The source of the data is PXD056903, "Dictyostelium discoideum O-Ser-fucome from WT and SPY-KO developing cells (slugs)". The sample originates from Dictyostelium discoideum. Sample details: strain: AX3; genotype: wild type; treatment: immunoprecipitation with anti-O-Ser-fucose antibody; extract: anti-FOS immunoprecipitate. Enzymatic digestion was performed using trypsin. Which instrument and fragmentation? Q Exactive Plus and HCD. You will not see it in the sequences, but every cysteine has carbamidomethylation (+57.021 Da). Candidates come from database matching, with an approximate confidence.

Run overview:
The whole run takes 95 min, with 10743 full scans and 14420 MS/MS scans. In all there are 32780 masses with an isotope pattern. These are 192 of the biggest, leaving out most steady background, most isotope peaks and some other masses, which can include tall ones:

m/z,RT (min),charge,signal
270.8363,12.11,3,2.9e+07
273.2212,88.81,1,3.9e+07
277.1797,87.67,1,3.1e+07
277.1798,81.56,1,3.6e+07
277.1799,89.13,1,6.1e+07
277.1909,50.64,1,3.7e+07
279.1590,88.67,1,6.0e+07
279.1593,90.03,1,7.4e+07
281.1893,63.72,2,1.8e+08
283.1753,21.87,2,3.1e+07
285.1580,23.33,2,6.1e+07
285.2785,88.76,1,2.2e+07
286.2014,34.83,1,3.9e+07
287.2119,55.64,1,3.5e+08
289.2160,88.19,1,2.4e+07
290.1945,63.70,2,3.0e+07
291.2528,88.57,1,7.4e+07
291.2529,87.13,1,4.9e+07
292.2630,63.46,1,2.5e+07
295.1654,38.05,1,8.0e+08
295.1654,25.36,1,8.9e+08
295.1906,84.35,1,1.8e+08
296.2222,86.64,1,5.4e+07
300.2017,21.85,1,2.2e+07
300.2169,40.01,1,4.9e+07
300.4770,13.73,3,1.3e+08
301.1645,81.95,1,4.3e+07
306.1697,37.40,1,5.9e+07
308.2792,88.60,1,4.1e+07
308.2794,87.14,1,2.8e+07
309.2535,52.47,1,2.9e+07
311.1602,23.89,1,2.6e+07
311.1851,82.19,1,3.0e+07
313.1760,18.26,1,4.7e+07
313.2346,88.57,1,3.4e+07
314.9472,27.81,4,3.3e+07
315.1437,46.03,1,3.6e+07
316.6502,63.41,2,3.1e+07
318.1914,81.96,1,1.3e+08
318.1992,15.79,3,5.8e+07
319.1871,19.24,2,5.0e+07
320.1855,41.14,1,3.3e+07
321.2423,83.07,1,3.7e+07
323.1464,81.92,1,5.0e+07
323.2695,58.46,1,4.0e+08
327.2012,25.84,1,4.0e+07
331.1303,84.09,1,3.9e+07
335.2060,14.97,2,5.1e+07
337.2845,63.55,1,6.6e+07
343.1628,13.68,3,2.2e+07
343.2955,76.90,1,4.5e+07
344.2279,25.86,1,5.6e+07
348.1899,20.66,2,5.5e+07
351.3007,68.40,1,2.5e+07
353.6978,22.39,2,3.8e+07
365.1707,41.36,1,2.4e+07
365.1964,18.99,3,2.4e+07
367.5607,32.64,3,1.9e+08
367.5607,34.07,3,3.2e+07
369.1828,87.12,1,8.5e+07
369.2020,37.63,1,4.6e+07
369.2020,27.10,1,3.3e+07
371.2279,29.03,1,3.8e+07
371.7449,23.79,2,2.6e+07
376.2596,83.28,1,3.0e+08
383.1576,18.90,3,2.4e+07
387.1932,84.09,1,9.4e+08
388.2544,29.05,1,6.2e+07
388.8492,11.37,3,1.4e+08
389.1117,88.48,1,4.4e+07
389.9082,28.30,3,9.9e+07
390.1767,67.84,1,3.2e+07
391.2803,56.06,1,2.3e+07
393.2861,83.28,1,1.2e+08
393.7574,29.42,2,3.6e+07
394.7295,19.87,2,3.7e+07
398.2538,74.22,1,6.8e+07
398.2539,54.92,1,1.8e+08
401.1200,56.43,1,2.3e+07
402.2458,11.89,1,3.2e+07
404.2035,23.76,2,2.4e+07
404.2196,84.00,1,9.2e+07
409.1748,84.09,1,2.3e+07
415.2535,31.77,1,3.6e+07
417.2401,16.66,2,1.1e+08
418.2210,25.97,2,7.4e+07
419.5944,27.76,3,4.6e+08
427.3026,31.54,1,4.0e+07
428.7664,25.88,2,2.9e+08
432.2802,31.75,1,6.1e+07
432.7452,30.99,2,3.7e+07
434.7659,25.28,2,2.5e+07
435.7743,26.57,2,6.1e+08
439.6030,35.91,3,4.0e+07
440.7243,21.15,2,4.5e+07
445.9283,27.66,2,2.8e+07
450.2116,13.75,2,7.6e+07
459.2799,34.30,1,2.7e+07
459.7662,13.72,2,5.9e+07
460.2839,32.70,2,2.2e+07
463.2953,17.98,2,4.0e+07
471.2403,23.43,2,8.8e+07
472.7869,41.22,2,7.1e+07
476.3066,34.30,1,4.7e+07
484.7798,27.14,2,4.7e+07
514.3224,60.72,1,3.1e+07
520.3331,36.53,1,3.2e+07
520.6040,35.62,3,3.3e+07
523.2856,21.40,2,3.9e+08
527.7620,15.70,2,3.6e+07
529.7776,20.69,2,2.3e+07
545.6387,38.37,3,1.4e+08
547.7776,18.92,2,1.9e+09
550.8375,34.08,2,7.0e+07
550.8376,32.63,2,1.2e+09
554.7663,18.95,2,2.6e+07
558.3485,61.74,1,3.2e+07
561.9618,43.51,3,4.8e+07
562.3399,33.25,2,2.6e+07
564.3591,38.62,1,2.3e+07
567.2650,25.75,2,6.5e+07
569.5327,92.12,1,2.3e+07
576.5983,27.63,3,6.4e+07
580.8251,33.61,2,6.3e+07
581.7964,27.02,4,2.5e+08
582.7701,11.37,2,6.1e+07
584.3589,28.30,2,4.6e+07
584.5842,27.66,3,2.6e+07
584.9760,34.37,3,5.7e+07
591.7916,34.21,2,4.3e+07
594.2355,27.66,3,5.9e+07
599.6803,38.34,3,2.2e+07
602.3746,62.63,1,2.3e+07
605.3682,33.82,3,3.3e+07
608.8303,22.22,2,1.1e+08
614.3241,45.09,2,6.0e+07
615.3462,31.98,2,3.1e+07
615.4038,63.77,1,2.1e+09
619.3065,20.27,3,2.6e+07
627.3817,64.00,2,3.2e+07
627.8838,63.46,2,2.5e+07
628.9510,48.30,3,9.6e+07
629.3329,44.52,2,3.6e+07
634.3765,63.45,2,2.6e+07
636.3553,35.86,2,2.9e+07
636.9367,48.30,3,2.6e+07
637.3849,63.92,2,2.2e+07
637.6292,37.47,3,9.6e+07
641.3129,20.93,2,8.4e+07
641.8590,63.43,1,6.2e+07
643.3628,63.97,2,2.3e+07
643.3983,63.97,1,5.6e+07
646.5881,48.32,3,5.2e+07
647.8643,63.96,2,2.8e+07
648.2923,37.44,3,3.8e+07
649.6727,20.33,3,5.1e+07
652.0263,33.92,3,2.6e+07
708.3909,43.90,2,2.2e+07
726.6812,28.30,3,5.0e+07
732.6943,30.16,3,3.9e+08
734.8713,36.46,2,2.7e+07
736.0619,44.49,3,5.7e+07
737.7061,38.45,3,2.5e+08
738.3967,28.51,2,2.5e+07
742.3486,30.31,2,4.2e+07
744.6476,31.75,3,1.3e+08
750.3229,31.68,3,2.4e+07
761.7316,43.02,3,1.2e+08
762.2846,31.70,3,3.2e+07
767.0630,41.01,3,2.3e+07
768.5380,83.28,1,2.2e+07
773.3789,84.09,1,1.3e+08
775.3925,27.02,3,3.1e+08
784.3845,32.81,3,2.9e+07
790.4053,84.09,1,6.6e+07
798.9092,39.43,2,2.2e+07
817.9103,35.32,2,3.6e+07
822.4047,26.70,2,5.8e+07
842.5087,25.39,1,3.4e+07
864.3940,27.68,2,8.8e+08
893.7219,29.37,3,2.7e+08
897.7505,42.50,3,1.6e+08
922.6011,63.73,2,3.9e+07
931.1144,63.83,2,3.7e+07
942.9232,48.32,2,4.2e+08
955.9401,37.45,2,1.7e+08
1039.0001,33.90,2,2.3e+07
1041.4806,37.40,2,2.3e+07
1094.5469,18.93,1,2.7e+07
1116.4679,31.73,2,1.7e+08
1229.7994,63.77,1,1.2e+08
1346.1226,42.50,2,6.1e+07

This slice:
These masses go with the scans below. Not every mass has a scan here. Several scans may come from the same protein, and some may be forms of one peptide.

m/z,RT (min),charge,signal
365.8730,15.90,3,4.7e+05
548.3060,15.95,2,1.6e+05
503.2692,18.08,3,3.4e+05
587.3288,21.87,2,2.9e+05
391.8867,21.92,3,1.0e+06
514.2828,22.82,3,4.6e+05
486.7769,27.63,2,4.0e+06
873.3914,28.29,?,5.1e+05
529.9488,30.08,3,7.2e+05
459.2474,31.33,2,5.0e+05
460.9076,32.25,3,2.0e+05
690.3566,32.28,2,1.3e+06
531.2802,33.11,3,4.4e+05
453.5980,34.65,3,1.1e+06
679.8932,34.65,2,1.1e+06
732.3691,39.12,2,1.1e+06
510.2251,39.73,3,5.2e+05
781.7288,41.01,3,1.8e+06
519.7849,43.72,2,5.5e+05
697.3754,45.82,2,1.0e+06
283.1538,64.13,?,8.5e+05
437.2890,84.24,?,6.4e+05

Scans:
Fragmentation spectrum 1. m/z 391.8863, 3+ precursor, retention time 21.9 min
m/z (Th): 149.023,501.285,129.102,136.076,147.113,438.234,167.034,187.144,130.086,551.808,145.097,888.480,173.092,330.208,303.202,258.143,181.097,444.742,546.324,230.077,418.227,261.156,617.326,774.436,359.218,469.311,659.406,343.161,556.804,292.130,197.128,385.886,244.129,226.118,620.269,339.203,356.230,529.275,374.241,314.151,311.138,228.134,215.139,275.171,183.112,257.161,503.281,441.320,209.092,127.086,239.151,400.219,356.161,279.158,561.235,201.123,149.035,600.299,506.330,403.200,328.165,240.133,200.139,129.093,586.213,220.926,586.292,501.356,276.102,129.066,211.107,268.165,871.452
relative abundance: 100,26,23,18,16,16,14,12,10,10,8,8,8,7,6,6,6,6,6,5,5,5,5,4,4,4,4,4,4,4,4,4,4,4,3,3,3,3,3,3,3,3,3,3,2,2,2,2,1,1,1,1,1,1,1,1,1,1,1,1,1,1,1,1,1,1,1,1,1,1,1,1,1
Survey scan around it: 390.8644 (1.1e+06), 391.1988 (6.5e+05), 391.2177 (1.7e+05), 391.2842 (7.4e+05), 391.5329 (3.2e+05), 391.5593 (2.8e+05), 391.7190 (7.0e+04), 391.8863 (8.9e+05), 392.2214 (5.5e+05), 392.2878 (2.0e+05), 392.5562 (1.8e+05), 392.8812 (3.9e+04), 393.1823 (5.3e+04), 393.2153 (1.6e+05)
Identified fragments: 147.113 -> y(1) +K; 303.202 -> y(3) +GV; 418.227 -> y(4) +D; 546.324 -> y(5) +K; 659.406 -> y(6) +I; 330.208 -> y(6)(2+); 774.436 -> y(7) +D; 888.480 -> y(8) +N; 444.742 -> y(8)(2+); 501.285 -> y(9)(2+) +I; 551.808 -> y(10)(2+) +T; 173.092 -> b(2) +AT; 400.219 -> b(4) +IN; 871.452 -> b(8); 129.102 -> y(1)-18; 130.086 -> y(1)-17; 268.165 -> b(3)-18; 145.097 -> a(2); 385.886 -> precursor-18(3+); 343.161 -> int. IND
Putative peptide: ATINDIKDGVK 0.99
From: Reticulon-like protein (rtnlc, Q54CA6)

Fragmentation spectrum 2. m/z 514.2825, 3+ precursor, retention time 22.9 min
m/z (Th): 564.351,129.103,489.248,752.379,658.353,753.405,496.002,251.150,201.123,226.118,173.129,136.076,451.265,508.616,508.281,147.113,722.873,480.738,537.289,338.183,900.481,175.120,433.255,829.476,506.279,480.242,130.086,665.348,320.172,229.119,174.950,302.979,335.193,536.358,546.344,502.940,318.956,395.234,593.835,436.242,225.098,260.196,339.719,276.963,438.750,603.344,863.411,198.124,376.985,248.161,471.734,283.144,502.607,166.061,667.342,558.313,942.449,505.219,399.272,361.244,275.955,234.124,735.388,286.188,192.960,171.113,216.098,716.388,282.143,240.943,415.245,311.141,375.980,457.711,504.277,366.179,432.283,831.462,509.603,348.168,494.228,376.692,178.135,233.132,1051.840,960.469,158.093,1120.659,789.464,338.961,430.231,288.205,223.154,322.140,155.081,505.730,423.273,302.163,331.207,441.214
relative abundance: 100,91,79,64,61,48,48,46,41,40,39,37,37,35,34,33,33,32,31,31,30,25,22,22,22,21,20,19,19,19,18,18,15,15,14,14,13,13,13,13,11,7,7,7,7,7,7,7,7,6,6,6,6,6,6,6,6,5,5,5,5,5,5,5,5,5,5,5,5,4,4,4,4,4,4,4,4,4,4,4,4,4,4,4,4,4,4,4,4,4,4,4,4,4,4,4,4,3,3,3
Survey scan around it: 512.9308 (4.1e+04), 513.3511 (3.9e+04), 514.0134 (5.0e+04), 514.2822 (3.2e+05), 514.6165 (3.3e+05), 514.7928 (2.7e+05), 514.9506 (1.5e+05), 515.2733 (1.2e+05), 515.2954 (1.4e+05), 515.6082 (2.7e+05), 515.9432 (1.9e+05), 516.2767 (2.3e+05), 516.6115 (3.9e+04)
Identified fragments: 147.113 -> y(1) +K; 248.161 -> y(2) +T; 335.193 -> y(3) +S; 436.242 -> y(4) +T; 537.289 -> y(5) +T; 665.348 -> y(6) +Q; 752.379 -> y(7) +S; 376.692 -> y(7)(2+); 489.248 -> y(9)(2+) +PQ; 251.150 -> b(2) +LH; 338.183 -> b(3) +S; 451.265 -> b(4) +L; 564.351 -> b(5) +I; 331.207 -> b(6)(2+) +P; 789.464 -> b(7) +Q; 395.234 -> b(7)(2+); 438.750 -> b(8)(2+) +S; 129.103 -> y(1)-18; 130.086 -> y(1)-17; 863.411 -> y(8)-17; 960.469 -> y(9)-17; 480.242 -> y(9)-18(2+); 480.738 -> y(9)-17(2+); 320.172 -> b(3)-18; 433.255 -> b(4)-18; 546.344 -> b(5)-18; 223.154 -> a(2); 423.273 -> a(4); 536.358 -> a(5); 508.281 -> precursor-18(3+); 173.129 -> int. SL-28; 198.124 -> int. PQ-28; 201.123 -> int. SL; 216.098 -> int. QS; 225.098 -> int. HS; 226.118 -> int. PQ; 508.616 -> precursor-18(3+) M+1
Putative peptide: LHSLIPQSQTTSTK 0.99
From: Reticulon-like protein (rtnlc, Q54CA6)

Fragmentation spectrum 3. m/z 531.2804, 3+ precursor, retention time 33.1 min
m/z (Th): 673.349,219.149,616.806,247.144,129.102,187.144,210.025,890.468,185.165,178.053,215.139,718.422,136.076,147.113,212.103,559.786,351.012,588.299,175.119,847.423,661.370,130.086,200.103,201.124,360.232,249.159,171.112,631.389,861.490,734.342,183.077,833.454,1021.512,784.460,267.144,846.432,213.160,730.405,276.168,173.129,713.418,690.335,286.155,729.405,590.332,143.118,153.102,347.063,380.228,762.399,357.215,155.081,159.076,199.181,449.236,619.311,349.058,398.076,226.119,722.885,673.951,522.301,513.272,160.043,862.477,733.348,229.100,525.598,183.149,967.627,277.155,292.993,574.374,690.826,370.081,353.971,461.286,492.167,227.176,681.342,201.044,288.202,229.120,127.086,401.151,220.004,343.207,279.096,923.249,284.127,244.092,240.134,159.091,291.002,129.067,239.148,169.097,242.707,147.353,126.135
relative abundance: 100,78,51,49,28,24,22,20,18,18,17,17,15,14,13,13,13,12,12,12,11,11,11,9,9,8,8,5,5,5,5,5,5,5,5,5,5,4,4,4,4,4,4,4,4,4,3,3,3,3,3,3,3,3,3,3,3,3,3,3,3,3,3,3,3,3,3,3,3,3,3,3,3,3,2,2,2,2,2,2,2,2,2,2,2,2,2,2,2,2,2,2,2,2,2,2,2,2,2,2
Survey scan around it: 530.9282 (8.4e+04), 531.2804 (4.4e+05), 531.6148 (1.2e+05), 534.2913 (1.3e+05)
Identified fragments: 147.113 -> y(1) +K; 461.286 -> y(4) +TGR; 574.374 -> y(5) +L; 631.389 -> y(6) +G; 718.422 -> y(7) +S; 833.454 -> y(8) +D; 890.468 -> y(9) +G; 1021.512 -> y(10) +M; 559.786 -> y(11)(2+) +P; 588.299 -> y(12)(2+) +G; 616.806 -> y(13)(2+) +G; 673.349 -> y(14)(2+) +I; 449.236 -> y(14)(3+); 722.885 -> y(15)(2+) +V; 247.144 -> b(2) +FV; 360.232 -> b(3) +I; 129.102 -> y(1)-18; 130.086 -> y(1)-17; 343.207 -> y(3)-17; 219.149 -> a(2); 127.086 -> int. GP-28; 143.118 -> int. IG-28; 155.081 -> int. GP; 159.076 -> int. TG; 171.112 -> int. IG; 185.165 -> int. VI-28; 187.144 -> int. LT-28; 212.103 -> int. GGP; 213.160 -> int. VI; 215.139 -> int. LT; 229.100 -> int. PM; 401.151 -> int. PMGD
Putative peptide: FVIGGPMGDSGLTGRK 0.99
From: S-adenosylmethionine synthase (metK, Q54F07)

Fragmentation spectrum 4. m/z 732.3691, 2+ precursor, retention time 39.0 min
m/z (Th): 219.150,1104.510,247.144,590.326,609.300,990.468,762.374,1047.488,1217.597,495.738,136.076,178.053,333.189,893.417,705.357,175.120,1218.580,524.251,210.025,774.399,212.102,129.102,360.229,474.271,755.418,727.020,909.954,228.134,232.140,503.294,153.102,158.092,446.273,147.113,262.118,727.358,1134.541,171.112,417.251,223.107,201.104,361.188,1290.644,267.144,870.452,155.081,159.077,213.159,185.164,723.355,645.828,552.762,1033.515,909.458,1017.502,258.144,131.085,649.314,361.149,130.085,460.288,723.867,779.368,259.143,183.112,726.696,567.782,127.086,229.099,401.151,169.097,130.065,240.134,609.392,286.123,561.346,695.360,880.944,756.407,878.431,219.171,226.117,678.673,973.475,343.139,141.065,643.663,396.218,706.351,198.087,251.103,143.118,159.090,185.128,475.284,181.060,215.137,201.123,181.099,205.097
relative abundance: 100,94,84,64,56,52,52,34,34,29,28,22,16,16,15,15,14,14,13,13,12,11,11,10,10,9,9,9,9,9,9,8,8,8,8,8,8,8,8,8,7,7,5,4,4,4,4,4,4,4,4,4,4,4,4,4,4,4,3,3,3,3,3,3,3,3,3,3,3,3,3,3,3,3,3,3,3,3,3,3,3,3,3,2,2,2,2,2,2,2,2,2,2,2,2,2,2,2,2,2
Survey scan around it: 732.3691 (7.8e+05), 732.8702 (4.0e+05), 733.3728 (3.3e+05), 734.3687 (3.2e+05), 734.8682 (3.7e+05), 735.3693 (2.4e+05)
Relative to scan 3, this peptide measures about 128.10 Da lighter. Shared peaks include that scan's b(2) and b(3). Moved by the same mass: that scan's y(4) to 333.189 (y(3) here), y(5) to 446.273 (y(4) here), y(6) to 503.294 (y(5) here), y(7) to 590.326 (y(6) here), y(8) to 705.357 (y(7) here).
Identified fragments: 175.120 -> y(1) +R; 232.140 -> y(2) +G; 333.189 -> y(3) +T; 446.273 -> y(4) +L; 503.294 -> y(5) +G; 590.326 -> y(6) +S; 705.357 -> y(7) +D; 762.374 -> y(8) +G; 893.417 -> y(9) +M; 990.468 -> y(10) +P; 495.738 -> y(10)(2+); 1047.488 -> y(11) +G; 524.251 -> y(11)(2+); 1104.510 -> y(12) +G; 552.762 -> y(12)(2+); 1217.597 -> y(13) +I; 609.300 -> y(13)(2+); 247.144 -> b(2) +FV; 360.229 -> b(3) +I; 417.251 -> b(4) +G; 474.271 -> b(5) +G; 158.092 -> y(1)-17; 219.150 -> a(2); 127.086 -> int. GP-28; 141.065 -> int. TG-18; 143.118 -> int. IG-28; 155.081 -> int. GP; 159.077 -> int. TG; 171.112 -> int. IG; 185.164 -> int. VI-28; 201.104 -> int. PM-28; 212.102 -> int. GGP; 213.159 -> int. VI; 215.137 -> int. LT; 228.134 -> int. IGG; 229.099 -> int. PM; 240.134 -> int. SGL-18; 258.144 -> int. SGL; 286.123 -> int. GPM; 401.151 -> int. PMGD
Putative peptide: FVIGGPMGDSGLTGR 0.99
From: S-adenosylmethionine synthase (metK, Q54F07)

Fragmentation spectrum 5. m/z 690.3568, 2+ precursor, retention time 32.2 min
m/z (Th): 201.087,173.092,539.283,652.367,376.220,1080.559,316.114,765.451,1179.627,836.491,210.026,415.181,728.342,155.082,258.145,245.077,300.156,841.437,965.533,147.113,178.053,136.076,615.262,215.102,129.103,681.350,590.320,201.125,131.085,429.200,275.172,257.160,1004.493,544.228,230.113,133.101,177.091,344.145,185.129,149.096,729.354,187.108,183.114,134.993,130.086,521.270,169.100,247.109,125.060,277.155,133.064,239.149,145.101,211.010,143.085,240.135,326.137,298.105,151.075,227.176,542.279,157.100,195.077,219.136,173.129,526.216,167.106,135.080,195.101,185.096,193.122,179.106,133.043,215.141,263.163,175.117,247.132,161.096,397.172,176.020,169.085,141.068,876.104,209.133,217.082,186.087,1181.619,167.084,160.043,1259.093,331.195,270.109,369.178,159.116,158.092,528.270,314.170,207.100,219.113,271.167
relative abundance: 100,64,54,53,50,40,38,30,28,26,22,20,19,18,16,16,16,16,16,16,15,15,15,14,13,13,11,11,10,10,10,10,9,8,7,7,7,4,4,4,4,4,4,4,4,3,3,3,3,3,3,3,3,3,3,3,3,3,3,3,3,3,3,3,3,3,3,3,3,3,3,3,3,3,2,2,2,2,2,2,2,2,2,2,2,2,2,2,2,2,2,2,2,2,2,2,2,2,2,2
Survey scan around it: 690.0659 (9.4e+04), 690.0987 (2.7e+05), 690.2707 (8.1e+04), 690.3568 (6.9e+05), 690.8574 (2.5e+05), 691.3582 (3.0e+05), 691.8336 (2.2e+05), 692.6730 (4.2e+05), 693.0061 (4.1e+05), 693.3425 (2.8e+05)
Identified fragments: 147.113 -> y(1) +K; 275.172 -> y(2) +Q; 376.220 -> y(3) +T; 539.283 -> y(4) +Y; 652.367 -> y(5) +L; 765.451 -> y(6) +I; 836.491 -> y(7) +A; 965.533 -> y(8) +E; 1080.559 -> y(9) +D; 1179.627 -> y(10) +V; 590.320 -> y(10)(2+); 201.087 -> b(2) +AE; 300.156 -> b(3) +V; 415.181 -> b(4) +D; 544.228 -> b(5) +E; 615.262 -> b(6) +A; 728.342 -> b(7) +I; 841.437 -> b(8) +L; 1004.493 -> b(9) +Y; 129.103 -> y(1)-18; 130.086 -> y(1)-17; 257.160 -> y(2)-18; 258.145 -> y(2)-17; 521.270 -> y(4)-18; 397.172 -> b(4)-18; 526.216 -> b(5)-18; 173.092 -> a(2); 681.350 -> precursor-18(2+); 185.129 -> int. AI; 187.108 -> int. VD-28; 215.102 -> int. VD; 217.082 -> int. DE-28; 227.176 -> int. IL; 230.113 -> int. TQ; 245.077 -> int. DE; 277.155 -> int. LY; 298.105 -> int. DEA-18; 314.170 -> int. EAI; 316.114 -> int. DEA; 326.137 -> int. EVD-18; 344.145 -> int. EVD; 429.200 -> int. DEAI; 136.076 -> immonium Y
Putative peptide: AEVDEAILYTQK 0.99
From: Vegetative-specific protein V4 (lmcB, P14330)

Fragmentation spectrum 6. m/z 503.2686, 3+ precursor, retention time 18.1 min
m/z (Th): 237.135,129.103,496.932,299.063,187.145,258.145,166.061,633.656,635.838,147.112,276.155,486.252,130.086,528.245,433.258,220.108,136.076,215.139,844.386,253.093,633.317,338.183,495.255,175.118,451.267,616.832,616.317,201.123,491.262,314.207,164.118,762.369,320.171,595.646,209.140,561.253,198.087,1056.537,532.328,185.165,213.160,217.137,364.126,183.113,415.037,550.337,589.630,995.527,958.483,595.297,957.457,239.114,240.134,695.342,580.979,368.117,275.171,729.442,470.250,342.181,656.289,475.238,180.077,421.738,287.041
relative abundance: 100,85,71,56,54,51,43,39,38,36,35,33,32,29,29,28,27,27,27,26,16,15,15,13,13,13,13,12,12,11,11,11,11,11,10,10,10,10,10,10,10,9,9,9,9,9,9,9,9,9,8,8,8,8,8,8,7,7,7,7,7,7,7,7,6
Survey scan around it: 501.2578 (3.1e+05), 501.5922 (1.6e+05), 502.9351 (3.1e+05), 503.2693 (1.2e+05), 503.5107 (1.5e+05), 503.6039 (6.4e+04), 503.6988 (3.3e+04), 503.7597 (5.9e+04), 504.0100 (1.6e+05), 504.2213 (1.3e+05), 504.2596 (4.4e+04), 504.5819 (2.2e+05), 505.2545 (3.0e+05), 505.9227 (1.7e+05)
Identified fragments: 147.112 -> y(1) +K; 276.155 -> y(2) +E; 528.245 -> y(4) +HD; 656.289 -> y(5) +Q; 844.386 -> y(7) +ST; 957.457 -> y(8) +I; 1056.537 -> y(9) +V; 635.838 -> y(11)(2+) +TI; 237.135 -> b(2) +VH; 338.183 -> b(3) +T; 451.267 -> b(4) +I; 550.337 -> b(5) +V; 616.317 -> b(11)(2+); 129.103 -> y(1)-18; 130.086 -> y(1)-17; 258.145 -> y(2)-18; 320.171 -> b(3)-18; 433.258 -> b(4)-18; 532.328 -> b(5)-18; 209.140 -> a(2); 496.932 -> precursor-18(3+); 183.113 -> int. IS-18; 185.165 -> int. IV-28; 187.145 -> int. TI-28; 201.123 -> int. IS; 213.160 -> int. IV; 215.139 -> int. TI; 239.114 -> int. HT; 253.093 -> int. HD; 314.207 -> int. TIV
Putative peptide: VHTIVISTQHDEK at M+1 0.99
From: S-adenosylmethionine synthase (metK, Q54F07)

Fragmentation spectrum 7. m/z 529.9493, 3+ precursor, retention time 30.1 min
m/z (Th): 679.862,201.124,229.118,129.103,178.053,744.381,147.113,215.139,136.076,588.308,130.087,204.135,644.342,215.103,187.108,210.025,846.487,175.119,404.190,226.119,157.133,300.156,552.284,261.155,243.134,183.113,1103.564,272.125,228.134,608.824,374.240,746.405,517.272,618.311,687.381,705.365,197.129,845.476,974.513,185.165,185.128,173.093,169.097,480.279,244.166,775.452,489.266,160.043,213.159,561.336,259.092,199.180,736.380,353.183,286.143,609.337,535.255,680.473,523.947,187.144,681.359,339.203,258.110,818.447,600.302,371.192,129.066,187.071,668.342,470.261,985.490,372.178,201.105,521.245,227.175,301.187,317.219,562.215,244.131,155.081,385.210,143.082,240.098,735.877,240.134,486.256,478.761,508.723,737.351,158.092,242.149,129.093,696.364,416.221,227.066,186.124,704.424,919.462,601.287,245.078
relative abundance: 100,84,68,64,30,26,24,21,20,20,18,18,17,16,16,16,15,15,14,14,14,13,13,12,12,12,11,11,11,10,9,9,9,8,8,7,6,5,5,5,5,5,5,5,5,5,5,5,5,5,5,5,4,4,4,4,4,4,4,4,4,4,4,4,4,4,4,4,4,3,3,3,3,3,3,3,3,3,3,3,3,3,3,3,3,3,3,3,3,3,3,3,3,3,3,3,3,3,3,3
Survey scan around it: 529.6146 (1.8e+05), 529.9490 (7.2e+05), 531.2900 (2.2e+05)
Identified fragments: 147.113 -> y(1) +K; 261.155 -> y(2) +N; 374.240 -> y(3) +I; 489.266 -> y(4) +D; 618.311 -> y(5) +E; 746.405 -> y(6) +K; 845.476 -> y(7) +V; 974.513 -> y(8) +E; 1103.564 -> y(9) +E; 552.284 -> y(9)(2+); 608.824 -> y(10)(2+) +I; 644.342 -> y(11)(2+) +A; 679.862 -> y(12)(2+) +A; 744.381 -> y(13)(2+) +E; 229.118 -> b(2) +VE; 300.156 -> b(3) +A; 371.192 -> b(4) +A; 129.103 -> y(1)-18; 130.087 -> y(1)-17; 244.131 -> y(2)-17; 600.302 -> y(5)-18; 601.287 -> y(5)-17; 478.761 -> y(8)-18(2+); 735.877 -> y(13)-17(2+); 353.183 -> b(4)-18; 201.124 -> a(2); 143.082 -> int. AA; 157.133 -> int. AI-28; 185.128 -> int. AI; 215.139 -> int. IE-28; 227.066 -> int. ED-18; 228.134 -> int. IN; 243.134 -> int. IE; 245.078 -> int. ED; 259.092 -> int. EE; 272.125 -> int. EAA; 372.178 -> int. IEE; 385.210 -> int. EAAI; 486.256 -> int. EEVK; 736.380 -> y(13)-17(2+) M+1; 846.487 -> y(7) M+1
Putative peptide: VEAAIEEVKEDINK at M+1 0.99
From: Reticulon-like protein (rtnlc, Q54CA6)

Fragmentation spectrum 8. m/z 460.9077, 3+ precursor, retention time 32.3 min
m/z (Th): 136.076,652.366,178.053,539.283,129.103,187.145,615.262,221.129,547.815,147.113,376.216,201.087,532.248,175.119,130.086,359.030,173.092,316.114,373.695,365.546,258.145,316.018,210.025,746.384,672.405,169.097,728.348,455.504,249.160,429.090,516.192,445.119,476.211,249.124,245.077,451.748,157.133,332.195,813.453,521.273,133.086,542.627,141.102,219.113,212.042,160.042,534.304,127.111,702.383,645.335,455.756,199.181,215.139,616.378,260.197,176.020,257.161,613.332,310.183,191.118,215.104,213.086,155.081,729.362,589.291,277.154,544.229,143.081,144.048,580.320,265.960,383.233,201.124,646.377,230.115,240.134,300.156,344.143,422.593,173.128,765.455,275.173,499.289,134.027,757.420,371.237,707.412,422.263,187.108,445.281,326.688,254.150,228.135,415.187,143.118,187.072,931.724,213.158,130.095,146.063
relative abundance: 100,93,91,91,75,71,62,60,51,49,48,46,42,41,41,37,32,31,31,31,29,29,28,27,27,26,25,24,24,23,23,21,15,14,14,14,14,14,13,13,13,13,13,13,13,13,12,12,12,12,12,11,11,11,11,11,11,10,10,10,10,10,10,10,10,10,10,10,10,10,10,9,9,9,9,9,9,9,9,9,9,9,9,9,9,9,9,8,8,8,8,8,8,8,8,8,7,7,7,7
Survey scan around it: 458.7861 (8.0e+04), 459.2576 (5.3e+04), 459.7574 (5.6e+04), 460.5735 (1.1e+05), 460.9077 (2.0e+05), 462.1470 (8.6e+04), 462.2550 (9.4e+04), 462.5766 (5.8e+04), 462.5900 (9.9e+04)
Identified fragments: 147.113 -> y(1) +K; 275.173 -> y(2) +Q; 376.216 -> y(3) +T; 539.283 -> y(4) +Y; 652.366 -> y(5) +L; 326.688 -> y(5)(2+); 765.455 -> y(6) +I; 383.233 -> y(6)(2+); 201.087 -> b(2) +AE; 300.156 -> b(3) +V; 415.187 -> b(4) +D; 544.229 -> b(5) +E; 615.262 -> b(6) +A; 728.348 -> b(7) +I; 129.103 -> y(1)-18; 130.086 -> y(1)-17; 257.161 -> y(2)-18; 258.145 -> y(2)-17; 521.273 -> y(4)-18; 173.092 -> a(2); 316.114 -> int. DEA; 344.143 -> int. EVD; 136.076 -> immonium Y
Putative peptide: AEVDEAILYTQK at M+1 0.99
From: Vegetative-specific protein V4 (lmcB, P14330)

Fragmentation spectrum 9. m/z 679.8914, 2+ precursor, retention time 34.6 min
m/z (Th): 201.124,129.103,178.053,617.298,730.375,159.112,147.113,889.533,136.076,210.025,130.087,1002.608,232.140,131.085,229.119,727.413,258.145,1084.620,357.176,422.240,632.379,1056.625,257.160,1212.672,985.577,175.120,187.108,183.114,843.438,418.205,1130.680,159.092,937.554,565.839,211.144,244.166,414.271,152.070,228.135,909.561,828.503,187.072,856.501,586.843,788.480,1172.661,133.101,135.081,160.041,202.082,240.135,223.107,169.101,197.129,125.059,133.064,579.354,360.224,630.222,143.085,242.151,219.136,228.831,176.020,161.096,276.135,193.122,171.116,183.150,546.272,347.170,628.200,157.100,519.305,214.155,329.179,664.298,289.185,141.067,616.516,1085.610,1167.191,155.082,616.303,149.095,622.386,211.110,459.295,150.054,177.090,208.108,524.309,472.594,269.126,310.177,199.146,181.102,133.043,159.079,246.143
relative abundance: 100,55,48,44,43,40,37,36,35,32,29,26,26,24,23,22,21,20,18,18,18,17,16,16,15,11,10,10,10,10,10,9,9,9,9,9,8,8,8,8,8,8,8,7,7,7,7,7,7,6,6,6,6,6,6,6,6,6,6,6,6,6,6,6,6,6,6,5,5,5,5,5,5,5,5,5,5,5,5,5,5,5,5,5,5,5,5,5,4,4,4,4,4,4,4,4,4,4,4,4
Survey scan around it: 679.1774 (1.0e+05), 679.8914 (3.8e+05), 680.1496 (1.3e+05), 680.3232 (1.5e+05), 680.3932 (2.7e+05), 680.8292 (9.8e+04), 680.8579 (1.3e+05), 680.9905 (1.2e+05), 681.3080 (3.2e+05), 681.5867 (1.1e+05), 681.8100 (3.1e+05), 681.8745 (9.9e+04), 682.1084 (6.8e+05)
Identified fragments: 147.113 -> y(1) +K; 422.240 -> y(3) +FQ; 632.379 -> y(5) +PI; 788.480 -> y(6) +R; 889.533 -> y(7) +T; 1002.608 -> y(8) +L; 1130.680 -> y(9) +Q; 565.839 -> y(9)(2+); 622.386 -> y(10)(2+) +L; 229.119 -> b(2) +DL; 357.176 -> b(3) +Q; 727.413 -> b(6) +LTR; 937.554 -> b(8) +PI; 1084.620 -> b(9) +F; 1212.672 -> b(10) +Q; 129.103 -> y(1)-18; 130.087 -> y(1)-17; 257.160 -> y(2)-18; 258.145 -> y(2)-17; 985.577 -> y(8)-17; 211.110 -> b(2)-18; 201.124 -> a(2); 329.179 -> a(3); 1056.625 -> a(9)
Putative peptide: DLQLTRPIFQK 0.99
From: S-adenosylmethionine synthase (metK, Q54F07)

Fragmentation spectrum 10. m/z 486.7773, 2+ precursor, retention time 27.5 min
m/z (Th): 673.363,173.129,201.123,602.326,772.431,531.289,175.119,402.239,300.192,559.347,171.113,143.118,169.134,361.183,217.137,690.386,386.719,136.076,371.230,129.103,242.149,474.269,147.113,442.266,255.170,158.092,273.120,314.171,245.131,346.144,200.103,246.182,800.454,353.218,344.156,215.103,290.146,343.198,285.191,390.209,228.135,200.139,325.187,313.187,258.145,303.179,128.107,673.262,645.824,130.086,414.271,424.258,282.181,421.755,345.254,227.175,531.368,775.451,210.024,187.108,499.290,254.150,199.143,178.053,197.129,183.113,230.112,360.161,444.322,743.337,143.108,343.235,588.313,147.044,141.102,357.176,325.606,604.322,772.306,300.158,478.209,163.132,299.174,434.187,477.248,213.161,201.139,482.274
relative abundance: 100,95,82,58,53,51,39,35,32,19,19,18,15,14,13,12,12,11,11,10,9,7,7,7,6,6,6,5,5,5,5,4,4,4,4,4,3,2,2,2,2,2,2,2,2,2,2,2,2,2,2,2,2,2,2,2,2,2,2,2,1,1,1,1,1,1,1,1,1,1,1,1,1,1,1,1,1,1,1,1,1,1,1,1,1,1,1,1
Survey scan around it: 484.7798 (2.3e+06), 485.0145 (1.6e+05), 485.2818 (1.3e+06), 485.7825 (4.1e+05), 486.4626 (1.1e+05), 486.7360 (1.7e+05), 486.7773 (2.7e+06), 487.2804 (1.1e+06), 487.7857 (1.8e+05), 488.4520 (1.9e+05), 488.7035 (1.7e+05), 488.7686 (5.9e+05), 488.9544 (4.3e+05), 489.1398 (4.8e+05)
Identified fragments: 175.119 -> y(1) +R; 290.146 -> y(2) +D; 361.183 -> y(3) +A; 474.269 -> y(4) +L; 531.289 -> y(5) +G; 602.326 -> y(6) +A; 673.363 -> y(7) +A; 772.431 -> y(8) +V; 386.719 -> y(8)(2+); 201.123 -> b(2) +SL; 300.192 -> b(3) +V; 371.230 -> b(4) +A; 442.266 -> b(5) +A; 499.290 -> b(6) +G; 158.092 -> y(1)-17; 273.120 -> y(2)-17; 344.156 -> y(3)-17; 183.113 -> b(2)-18; 282.181 -> b(3)-18; 353.218 -> b(4)-18; 424.258 -> b(5)-18; 173.129 -> a(2); 343.235 -> a(4); 414.271 -> a(5); 143.118 -> int. VA-28; 171.113 -> int. VA; 200.103 -> int. AAG; 213.161 -> int. LV; 242.149 -> int. VAA; 300.158 -> int. LAD; 313.187 -> int. AAGL; 357.176 -> int. GLAD
Putative peptide: SLVAAGLADR 0.99
From: S-adenosylmethionine synthase (metK, Q54F07)

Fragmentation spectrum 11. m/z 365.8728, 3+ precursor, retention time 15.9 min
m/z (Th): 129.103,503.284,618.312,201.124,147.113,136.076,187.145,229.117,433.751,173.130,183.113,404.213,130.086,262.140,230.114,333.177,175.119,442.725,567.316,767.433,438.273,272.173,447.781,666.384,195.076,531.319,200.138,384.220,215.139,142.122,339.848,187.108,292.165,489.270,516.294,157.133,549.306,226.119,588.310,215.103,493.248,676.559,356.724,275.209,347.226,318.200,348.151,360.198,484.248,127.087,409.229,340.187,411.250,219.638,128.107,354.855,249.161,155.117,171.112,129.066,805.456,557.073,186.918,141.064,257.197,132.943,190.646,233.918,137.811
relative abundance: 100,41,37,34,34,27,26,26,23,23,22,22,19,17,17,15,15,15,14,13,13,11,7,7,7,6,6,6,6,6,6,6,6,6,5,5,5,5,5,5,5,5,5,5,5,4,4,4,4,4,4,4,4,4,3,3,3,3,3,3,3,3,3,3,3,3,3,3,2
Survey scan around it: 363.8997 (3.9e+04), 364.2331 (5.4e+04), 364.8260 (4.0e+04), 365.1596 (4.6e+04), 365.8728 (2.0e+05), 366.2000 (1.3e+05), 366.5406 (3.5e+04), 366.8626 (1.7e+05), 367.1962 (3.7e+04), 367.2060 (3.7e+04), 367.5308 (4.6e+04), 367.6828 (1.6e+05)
Identified fragments: 147.113 -> y(1) +K; 275.209 -> y(2) +K; 438.273 -> y(3) +Y; 219.638 -> y(3)(2+); 567.316 -> y(4) +E; 666.384 -> y(5) +V; 767.433 -> y(6) +T; 384.220 -> y(6)(2+); 433.751 -> y(7)(2+) +V; 230.114 -> b(2) +TQ; 129.103 -> y(1)-18; 130.086 -> y(1)-17; 257.197 -> y(2)-18; 549.306 -> y(4)-18; 489.270 -> y(8)-17(2+); 360.198 -> precursor-17(3+); 136.076 -> immonium Y
Putative peptide: TQVTVEYKK 0.99
From: S-adenosylmethionine synthase (metK, Q54F07)

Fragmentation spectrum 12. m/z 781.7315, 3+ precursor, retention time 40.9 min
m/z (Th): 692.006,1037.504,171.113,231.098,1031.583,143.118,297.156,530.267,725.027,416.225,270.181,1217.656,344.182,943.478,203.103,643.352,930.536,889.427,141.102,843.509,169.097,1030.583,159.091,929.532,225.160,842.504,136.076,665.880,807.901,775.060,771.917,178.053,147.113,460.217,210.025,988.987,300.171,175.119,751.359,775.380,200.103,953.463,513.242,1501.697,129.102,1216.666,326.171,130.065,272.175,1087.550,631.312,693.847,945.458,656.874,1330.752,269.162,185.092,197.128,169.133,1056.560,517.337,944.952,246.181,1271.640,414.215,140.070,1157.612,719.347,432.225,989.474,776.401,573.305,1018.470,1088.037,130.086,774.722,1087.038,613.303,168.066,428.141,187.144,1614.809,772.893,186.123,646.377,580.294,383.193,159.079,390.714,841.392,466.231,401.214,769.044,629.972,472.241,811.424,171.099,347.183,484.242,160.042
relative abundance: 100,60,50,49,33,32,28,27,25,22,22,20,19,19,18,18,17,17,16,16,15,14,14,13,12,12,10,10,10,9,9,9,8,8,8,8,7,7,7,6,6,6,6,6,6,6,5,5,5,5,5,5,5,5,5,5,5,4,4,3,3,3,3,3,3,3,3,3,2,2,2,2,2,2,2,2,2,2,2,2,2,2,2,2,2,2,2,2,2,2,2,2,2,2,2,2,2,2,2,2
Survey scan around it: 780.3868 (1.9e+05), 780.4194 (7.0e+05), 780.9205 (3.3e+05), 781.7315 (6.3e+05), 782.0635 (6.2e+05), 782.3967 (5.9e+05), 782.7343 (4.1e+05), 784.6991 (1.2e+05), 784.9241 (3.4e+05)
Identified fragments: 175.119 -> y(1) +R; 416.225 -> y(4) +PSG; 530.267 -> y(5) +N; 643.352 -> y(6) +L; 390.714 -> y(7)(2+) +H; 943.478 -> y(8) +Y; 472.241 -> y(8)(2+); 1056.560 -> y(9) +I; 1157.612 -> y(10) +T; 1271.640 -> y(11) +N; 693.847 -> y(12)(2+) +D; 1501.697 -> y(13) +D; 751.359 -> y(13)(2+); 1614.809 -> y(14) +L; 807.901 -> y(14)(2+); 889.427 -> y(15)(2+) +Y; 953.463 -> y(16)(2+) +Q; 988.987 -> y(17)(2+) +A; 1037.504 -> y(18)(2+) +P; 692.006 -> y(18)(3+); 1087.038 -> y(19)(2+) +V; 725.027 -> y(19)(3+); 171.113 -> b(2) +AV; 270.181 -> b(3) +V; 200.103 -> y(4)-17(2+); 513.242 -> y(5)-17; 944.952 -> y(16)-17(2+); 143.118 -> a(2); 297.156 -> int. PAQ; 414.215 -> int. IYH; 460.217 -> int. PAQY; 573.305 -> int. PAQYL; 136.076 -> immonium Y; 945.458 -> y(16)-17(2+) M+1
Putative peptide: AVVPAQYLDDNTIYHLNPSGR 0.99
From: S-adenosylmethionine synthase (metK, Q54F07)
Another precursor seems to contribute: TELWTSPVEGTIVK/2 at m/z 780.42, with 147.113 -> y(1); 231.098 -> b(2); 246.181 -> y(2); 344.182 -> b(3); 517.337 -> y(5); 631.312 -> b(5); 646.377 -> y(6); 842.504 -> y(8); 929.532 -> y(9); 1030.583 -> y(10); 1216.666 -> y(11)

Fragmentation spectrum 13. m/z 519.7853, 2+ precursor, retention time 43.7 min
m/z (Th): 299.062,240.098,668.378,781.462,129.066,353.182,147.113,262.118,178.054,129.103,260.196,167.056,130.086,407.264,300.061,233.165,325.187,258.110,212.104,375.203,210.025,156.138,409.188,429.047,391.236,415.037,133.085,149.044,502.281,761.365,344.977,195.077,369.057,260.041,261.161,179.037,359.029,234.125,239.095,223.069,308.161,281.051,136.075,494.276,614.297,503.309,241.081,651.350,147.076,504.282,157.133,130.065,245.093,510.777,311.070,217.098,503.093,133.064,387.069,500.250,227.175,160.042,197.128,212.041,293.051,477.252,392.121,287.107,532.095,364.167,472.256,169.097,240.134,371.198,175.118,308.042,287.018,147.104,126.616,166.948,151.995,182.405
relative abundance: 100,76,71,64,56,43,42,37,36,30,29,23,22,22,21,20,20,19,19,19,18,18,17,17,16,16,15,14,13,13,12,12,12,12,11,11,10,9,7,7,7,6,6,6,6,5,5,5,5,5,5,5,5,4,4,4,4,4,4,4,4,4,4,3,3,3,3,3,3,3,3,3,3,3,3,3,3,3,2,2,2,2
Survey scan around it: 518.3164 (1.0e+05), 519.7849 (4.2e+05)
Identified fragments: 147.113 -> y(1) +K; 260.196 -> y(2) +L; 407.264 -> y(3) +F; 261.161 -> y(4)(2+) +N; 668.378 -> y(5) +F; 781.462 -> y(6) +L; 391.236 -> y(6)(2+); 258.110 -> b(2) +EQ; 371.198 -> b(3) +L; 129.103 -> y(1)-18; 130.086 -> y(1)-17; 504.282 -> y(4)-17; 651.350 -> y(5)-17; 240.098 -> b(2)-18; 241.081 -> b(2)-17; 353.182 -> b(3)-18; 500.250 -> b(4)-18; 614.297 -> b(5)-18; 761.365 -> b(6)-18; 510.777 -> precursor-18(2+); 375.203 -> int. LFN; 409.188 -> int. FNF
Putative peptide: EQLFNFLK 0.95
From: Probable coatomer subunit zeta-A (copZa, Q54HD4)

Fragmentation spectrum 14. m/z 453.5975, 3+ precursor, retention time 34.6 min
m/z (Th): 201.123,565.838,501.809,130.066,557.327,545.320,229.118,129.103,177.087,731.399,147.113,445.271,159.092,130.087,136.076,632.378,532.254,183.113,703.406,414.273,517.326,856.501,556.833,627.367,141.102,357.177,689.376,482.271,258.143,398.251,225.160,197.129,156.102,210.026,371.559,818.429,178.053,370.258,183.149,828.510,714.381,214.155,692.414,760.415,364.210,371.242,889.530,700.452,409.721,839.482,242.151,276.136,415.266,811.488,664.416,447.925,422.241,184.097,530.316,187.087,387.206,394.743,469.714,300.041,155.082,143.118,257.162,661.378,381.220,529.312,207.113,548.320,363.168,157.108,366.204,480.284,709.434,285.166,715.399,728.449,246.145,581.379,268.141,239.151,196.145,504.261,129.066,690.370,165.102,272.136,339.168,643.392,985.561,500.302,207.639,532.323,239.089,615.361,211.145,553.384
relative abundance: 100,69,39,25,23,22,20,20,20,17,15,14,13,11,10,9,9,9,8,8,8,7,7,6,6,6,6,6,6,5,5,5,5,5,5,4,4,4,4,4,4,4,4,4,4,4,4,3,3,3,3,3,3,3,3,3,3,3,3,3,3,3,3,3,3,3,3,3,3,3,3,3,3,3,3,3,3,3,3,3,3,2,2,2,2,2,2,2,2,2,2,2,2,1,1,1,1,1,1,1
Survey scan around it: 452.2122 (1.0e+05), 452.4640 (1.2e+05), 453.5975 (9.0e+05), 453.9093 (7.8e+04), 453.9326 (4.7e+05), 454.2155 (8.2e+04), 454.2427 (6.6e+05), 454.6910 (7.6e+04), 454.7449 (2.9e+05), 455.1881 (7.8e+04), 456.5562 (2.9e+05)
The same neutral mass as scan 9, at another charge and at about the same time. The peaks in common include scan 9's b(2), b(3), y(1), y(3), y(5), y(7) and y(9)(2+).
Identified fragments: 147.113 -> y(1) +K; 422.241 -> y(3) +FQ; 632.378 -> y(5) +PI; 394.743 -> y(6)(2+) +R; 889.530 -> y(7) +T; 445.271 -> y(7)(2+); 501.809 -> y(8)(2+) +L; 565.838 -> y(9)(2+) +Q; 229.118 -> b(2) +DL; 357.177 -> b(3) +Q; 364.210 -> b(6)(2+) +LTR; 129.103 -> y(1)-18; 130.087 -> y(1)-17; 257.162 -> y(2)-18; 258.143 -> y(2)-17; 556.833 -> y(9)-18(2+); 557.327 -> y(9)-17(2+); 339.168 -> b(3)-18; 201.123 -> a(2); 447.925 -> precursor-17(3+); 183.149 -> int. PI-28; 211.145 -> int. PI; 214.155 -> int. LQ-28; 242.151 -> int. LQ; 276.136 -> int. FQ; 371.242 -> int. LTR
Putative peptide: DLQLTRPIFQK 0.99
From: S-adenosylmethionine synthase (metK, Q54F07)

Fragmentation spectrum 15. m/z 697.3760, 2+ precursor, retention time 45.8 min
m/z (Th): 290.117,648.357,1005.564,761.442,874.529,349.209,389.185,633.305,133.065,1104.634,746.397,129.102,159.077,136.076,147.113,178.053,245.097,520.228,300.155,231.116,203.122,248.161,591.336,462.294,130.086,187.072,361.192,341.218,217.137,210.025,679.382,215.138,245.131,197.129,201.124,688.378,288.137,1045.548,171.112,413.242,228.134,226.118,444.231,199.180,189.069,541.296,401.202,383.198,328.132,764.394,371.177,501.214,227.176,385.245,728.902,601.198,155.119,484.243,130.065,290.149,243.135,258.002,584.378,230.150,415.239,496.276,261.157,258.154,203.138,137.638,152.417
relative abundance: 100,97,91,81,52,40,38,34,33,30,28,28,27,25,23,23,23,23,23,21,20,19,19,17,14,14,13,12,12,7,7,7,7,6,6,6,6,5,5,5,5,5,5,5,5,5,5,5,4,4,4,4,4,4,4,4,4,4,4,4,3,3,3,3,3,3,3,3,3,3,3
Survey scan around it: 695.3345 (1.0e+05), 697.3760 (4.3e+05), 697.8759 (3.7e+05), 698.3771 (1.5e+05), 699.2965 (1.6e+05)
Identified fragments: 147.113 -> y(1) +K; 248.161 -> y(2) +T; 349.209 -> y(3) +T; 462.294 -> y(4) +I; 591.336 -> y(5) +E; 648.357 -> y(6) +G; 761.442 -> y(7) +L; 874.529 -> y(8) +I; 1005.564 -> y(9) +M; 1104.634 -> y(10) +V; 159.077 -> b(2) +TG; 290.117 -> b(3) +M; 389.185 -> b(4) +V; 520.228 -> b(5) +M; 633.305 -> b(6) +I; 746.397 -> b(7) +L; 1045.548 -> b(10) +GEI; 129.102 -> y(1)-18; 130.086 -> y(1)-17; 230.150 -> y(2)-18; 371.177 -> b(4)-18; 361.192 -> a(4); 688.378 -> precursor-18(2+); 171.112 -> int. LG; 187.072 -> int. GE; 189.069 -> int. GM; 197.129 -> int. IT-18; 199.180 -> int. IL-28; 203.122 -> int. MV-28; 215.138 -> int. IT; 217.137 -> int. MI-28; 227.176 -> int. IL; 231.116 -> int. MV; 243.135 -> int. EI; 245.131 -> int. MI; 288.137 -> int. GMV; 300.155 -> int. LGE; 401.202 -> int. GEIT; 413.242 -> int. ILGE; 415.239 -> int. MILG
Putative peptide: TGMVMILGEITTK 0.99
From: S-adenosylmethionine synthase (metK, Q54F07)

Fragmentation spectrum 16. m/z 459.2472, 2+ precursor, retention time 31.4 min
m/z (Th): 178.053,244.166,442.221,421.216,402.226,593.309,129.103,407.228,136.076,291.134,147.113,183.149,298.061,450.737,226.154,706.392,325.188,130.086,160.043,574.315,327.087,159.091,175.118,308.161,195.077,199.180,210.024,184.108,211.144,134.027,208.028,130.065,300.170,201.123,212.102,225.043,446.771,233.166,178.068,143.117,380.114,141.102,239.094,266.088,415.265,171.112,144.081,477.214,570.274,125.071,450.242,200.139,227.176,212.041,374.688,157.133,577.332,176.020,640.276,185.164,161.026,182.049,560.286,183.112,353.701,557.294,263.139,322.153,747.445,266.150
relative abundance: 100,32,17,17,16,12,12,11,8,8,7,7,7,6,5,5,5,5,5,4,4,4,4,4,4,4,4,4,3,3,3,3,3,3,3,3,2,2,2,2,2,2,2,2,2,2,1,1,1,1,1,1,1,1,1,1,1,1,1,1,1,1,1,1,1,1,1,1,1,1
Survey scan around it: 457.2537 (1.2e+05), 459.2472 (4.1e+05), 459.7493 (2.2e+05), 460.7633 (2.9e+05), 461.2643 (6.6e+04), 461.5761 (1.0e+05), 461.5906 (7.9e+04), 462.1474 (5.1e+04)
Identified fragments: 147.113 -> y(1) +K; 244.166 -> y(2) +P; 407.228 -> y(3) +Y; 593.309 -> y(4) +W; 706.392 -> y(5) +I; 353.701 -> y(5)(2+); 402.226 -> y(6)(2+) +P; 212.102 -> b(2) +NP; 325.188 -> b(3) +I; 129.103 -> y(1)-18; 130.086 -> y(1)-17; 226.154 -> y(2)-18; 195.077 -> b(2)-17; 308.161 -> b(3)-17; 184.108 -> a(2); 450.242 -> precursor-18(2+); 450.737 -> precursor-17(2+); 560.286 -> int. PIWY; 136.076 -> immonium Y; 159.091 -> immonium W
Putative peptide: NPIWYPK 0.99
From: Vegetative-specific protein V4 (lmcB, P14330)

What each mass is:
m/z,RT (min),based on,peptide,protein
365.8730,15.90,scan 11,TQVTVEYKK,metK
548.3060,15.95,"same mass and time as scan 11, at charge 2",TQVTVEYKK,metK
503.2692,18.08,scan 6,VHTIVISTQHDEK at M+1,metK
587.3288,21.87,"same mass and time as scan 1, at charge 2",ATINDIKDGVK,rtnlc
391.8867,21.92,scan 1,ATINDIKDGVK,rtnlc
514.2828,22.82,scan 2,LHSLIPQSQTTSTK,rtnlc
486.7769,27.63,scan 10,SLVAAGLADR,metK
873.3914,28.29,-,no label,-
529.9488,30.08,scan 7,VEAAIEEVKEDINK at M+1,rtnlc
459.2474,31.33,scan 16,NPIWYPK,lmcB
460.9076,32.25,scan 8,AEVDEAILYTQK at M+1,lmcB
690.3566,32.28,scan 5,AEVDEAILYTQK,lmcB
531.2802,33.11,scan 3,FVIGGPMGDSGLTGRK,metK
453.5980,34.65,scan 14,DLQLTRPIFQK,metK
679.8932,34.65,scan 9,DLQLTRPIFQK,metK
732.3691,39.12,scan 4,FVIGGPMGDSGLTGR,metK
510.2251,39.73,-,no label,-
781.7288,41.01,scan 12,AVVPAQYLDDNTIYHLNPSGR,metK
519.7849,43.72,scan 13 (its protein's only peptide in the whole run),EQLFNFLK,copZa (rests on one peptide)
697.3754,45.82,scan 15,TGMVMILGEITTK,metK
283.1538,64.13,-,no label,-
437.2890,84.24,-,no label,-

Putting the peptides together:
- Scans 1, 2 and 7: 3 peptides of Reticulon-like protein (rtnlc, Q54CA6). These scans cover residues 30-43, 72-82 and 300-313 of its 316 residues.
- Scans 3, 4, 6, 9, 10, 11, 12, 14 and 15: 8 peptides of S-adenosylmethionine synthase (metK, Q54F07). These scans cover residues 48-60, 169-177, 187-199, 216-252, 291-300 and 350-360 of its 384 residues.
- Scans 5, 8 and 16: 2 peptides of Vegetative-specific protein V4 (lmcB, P14330). These scans cover residues 71-77 and 98-109 of its 160 residues.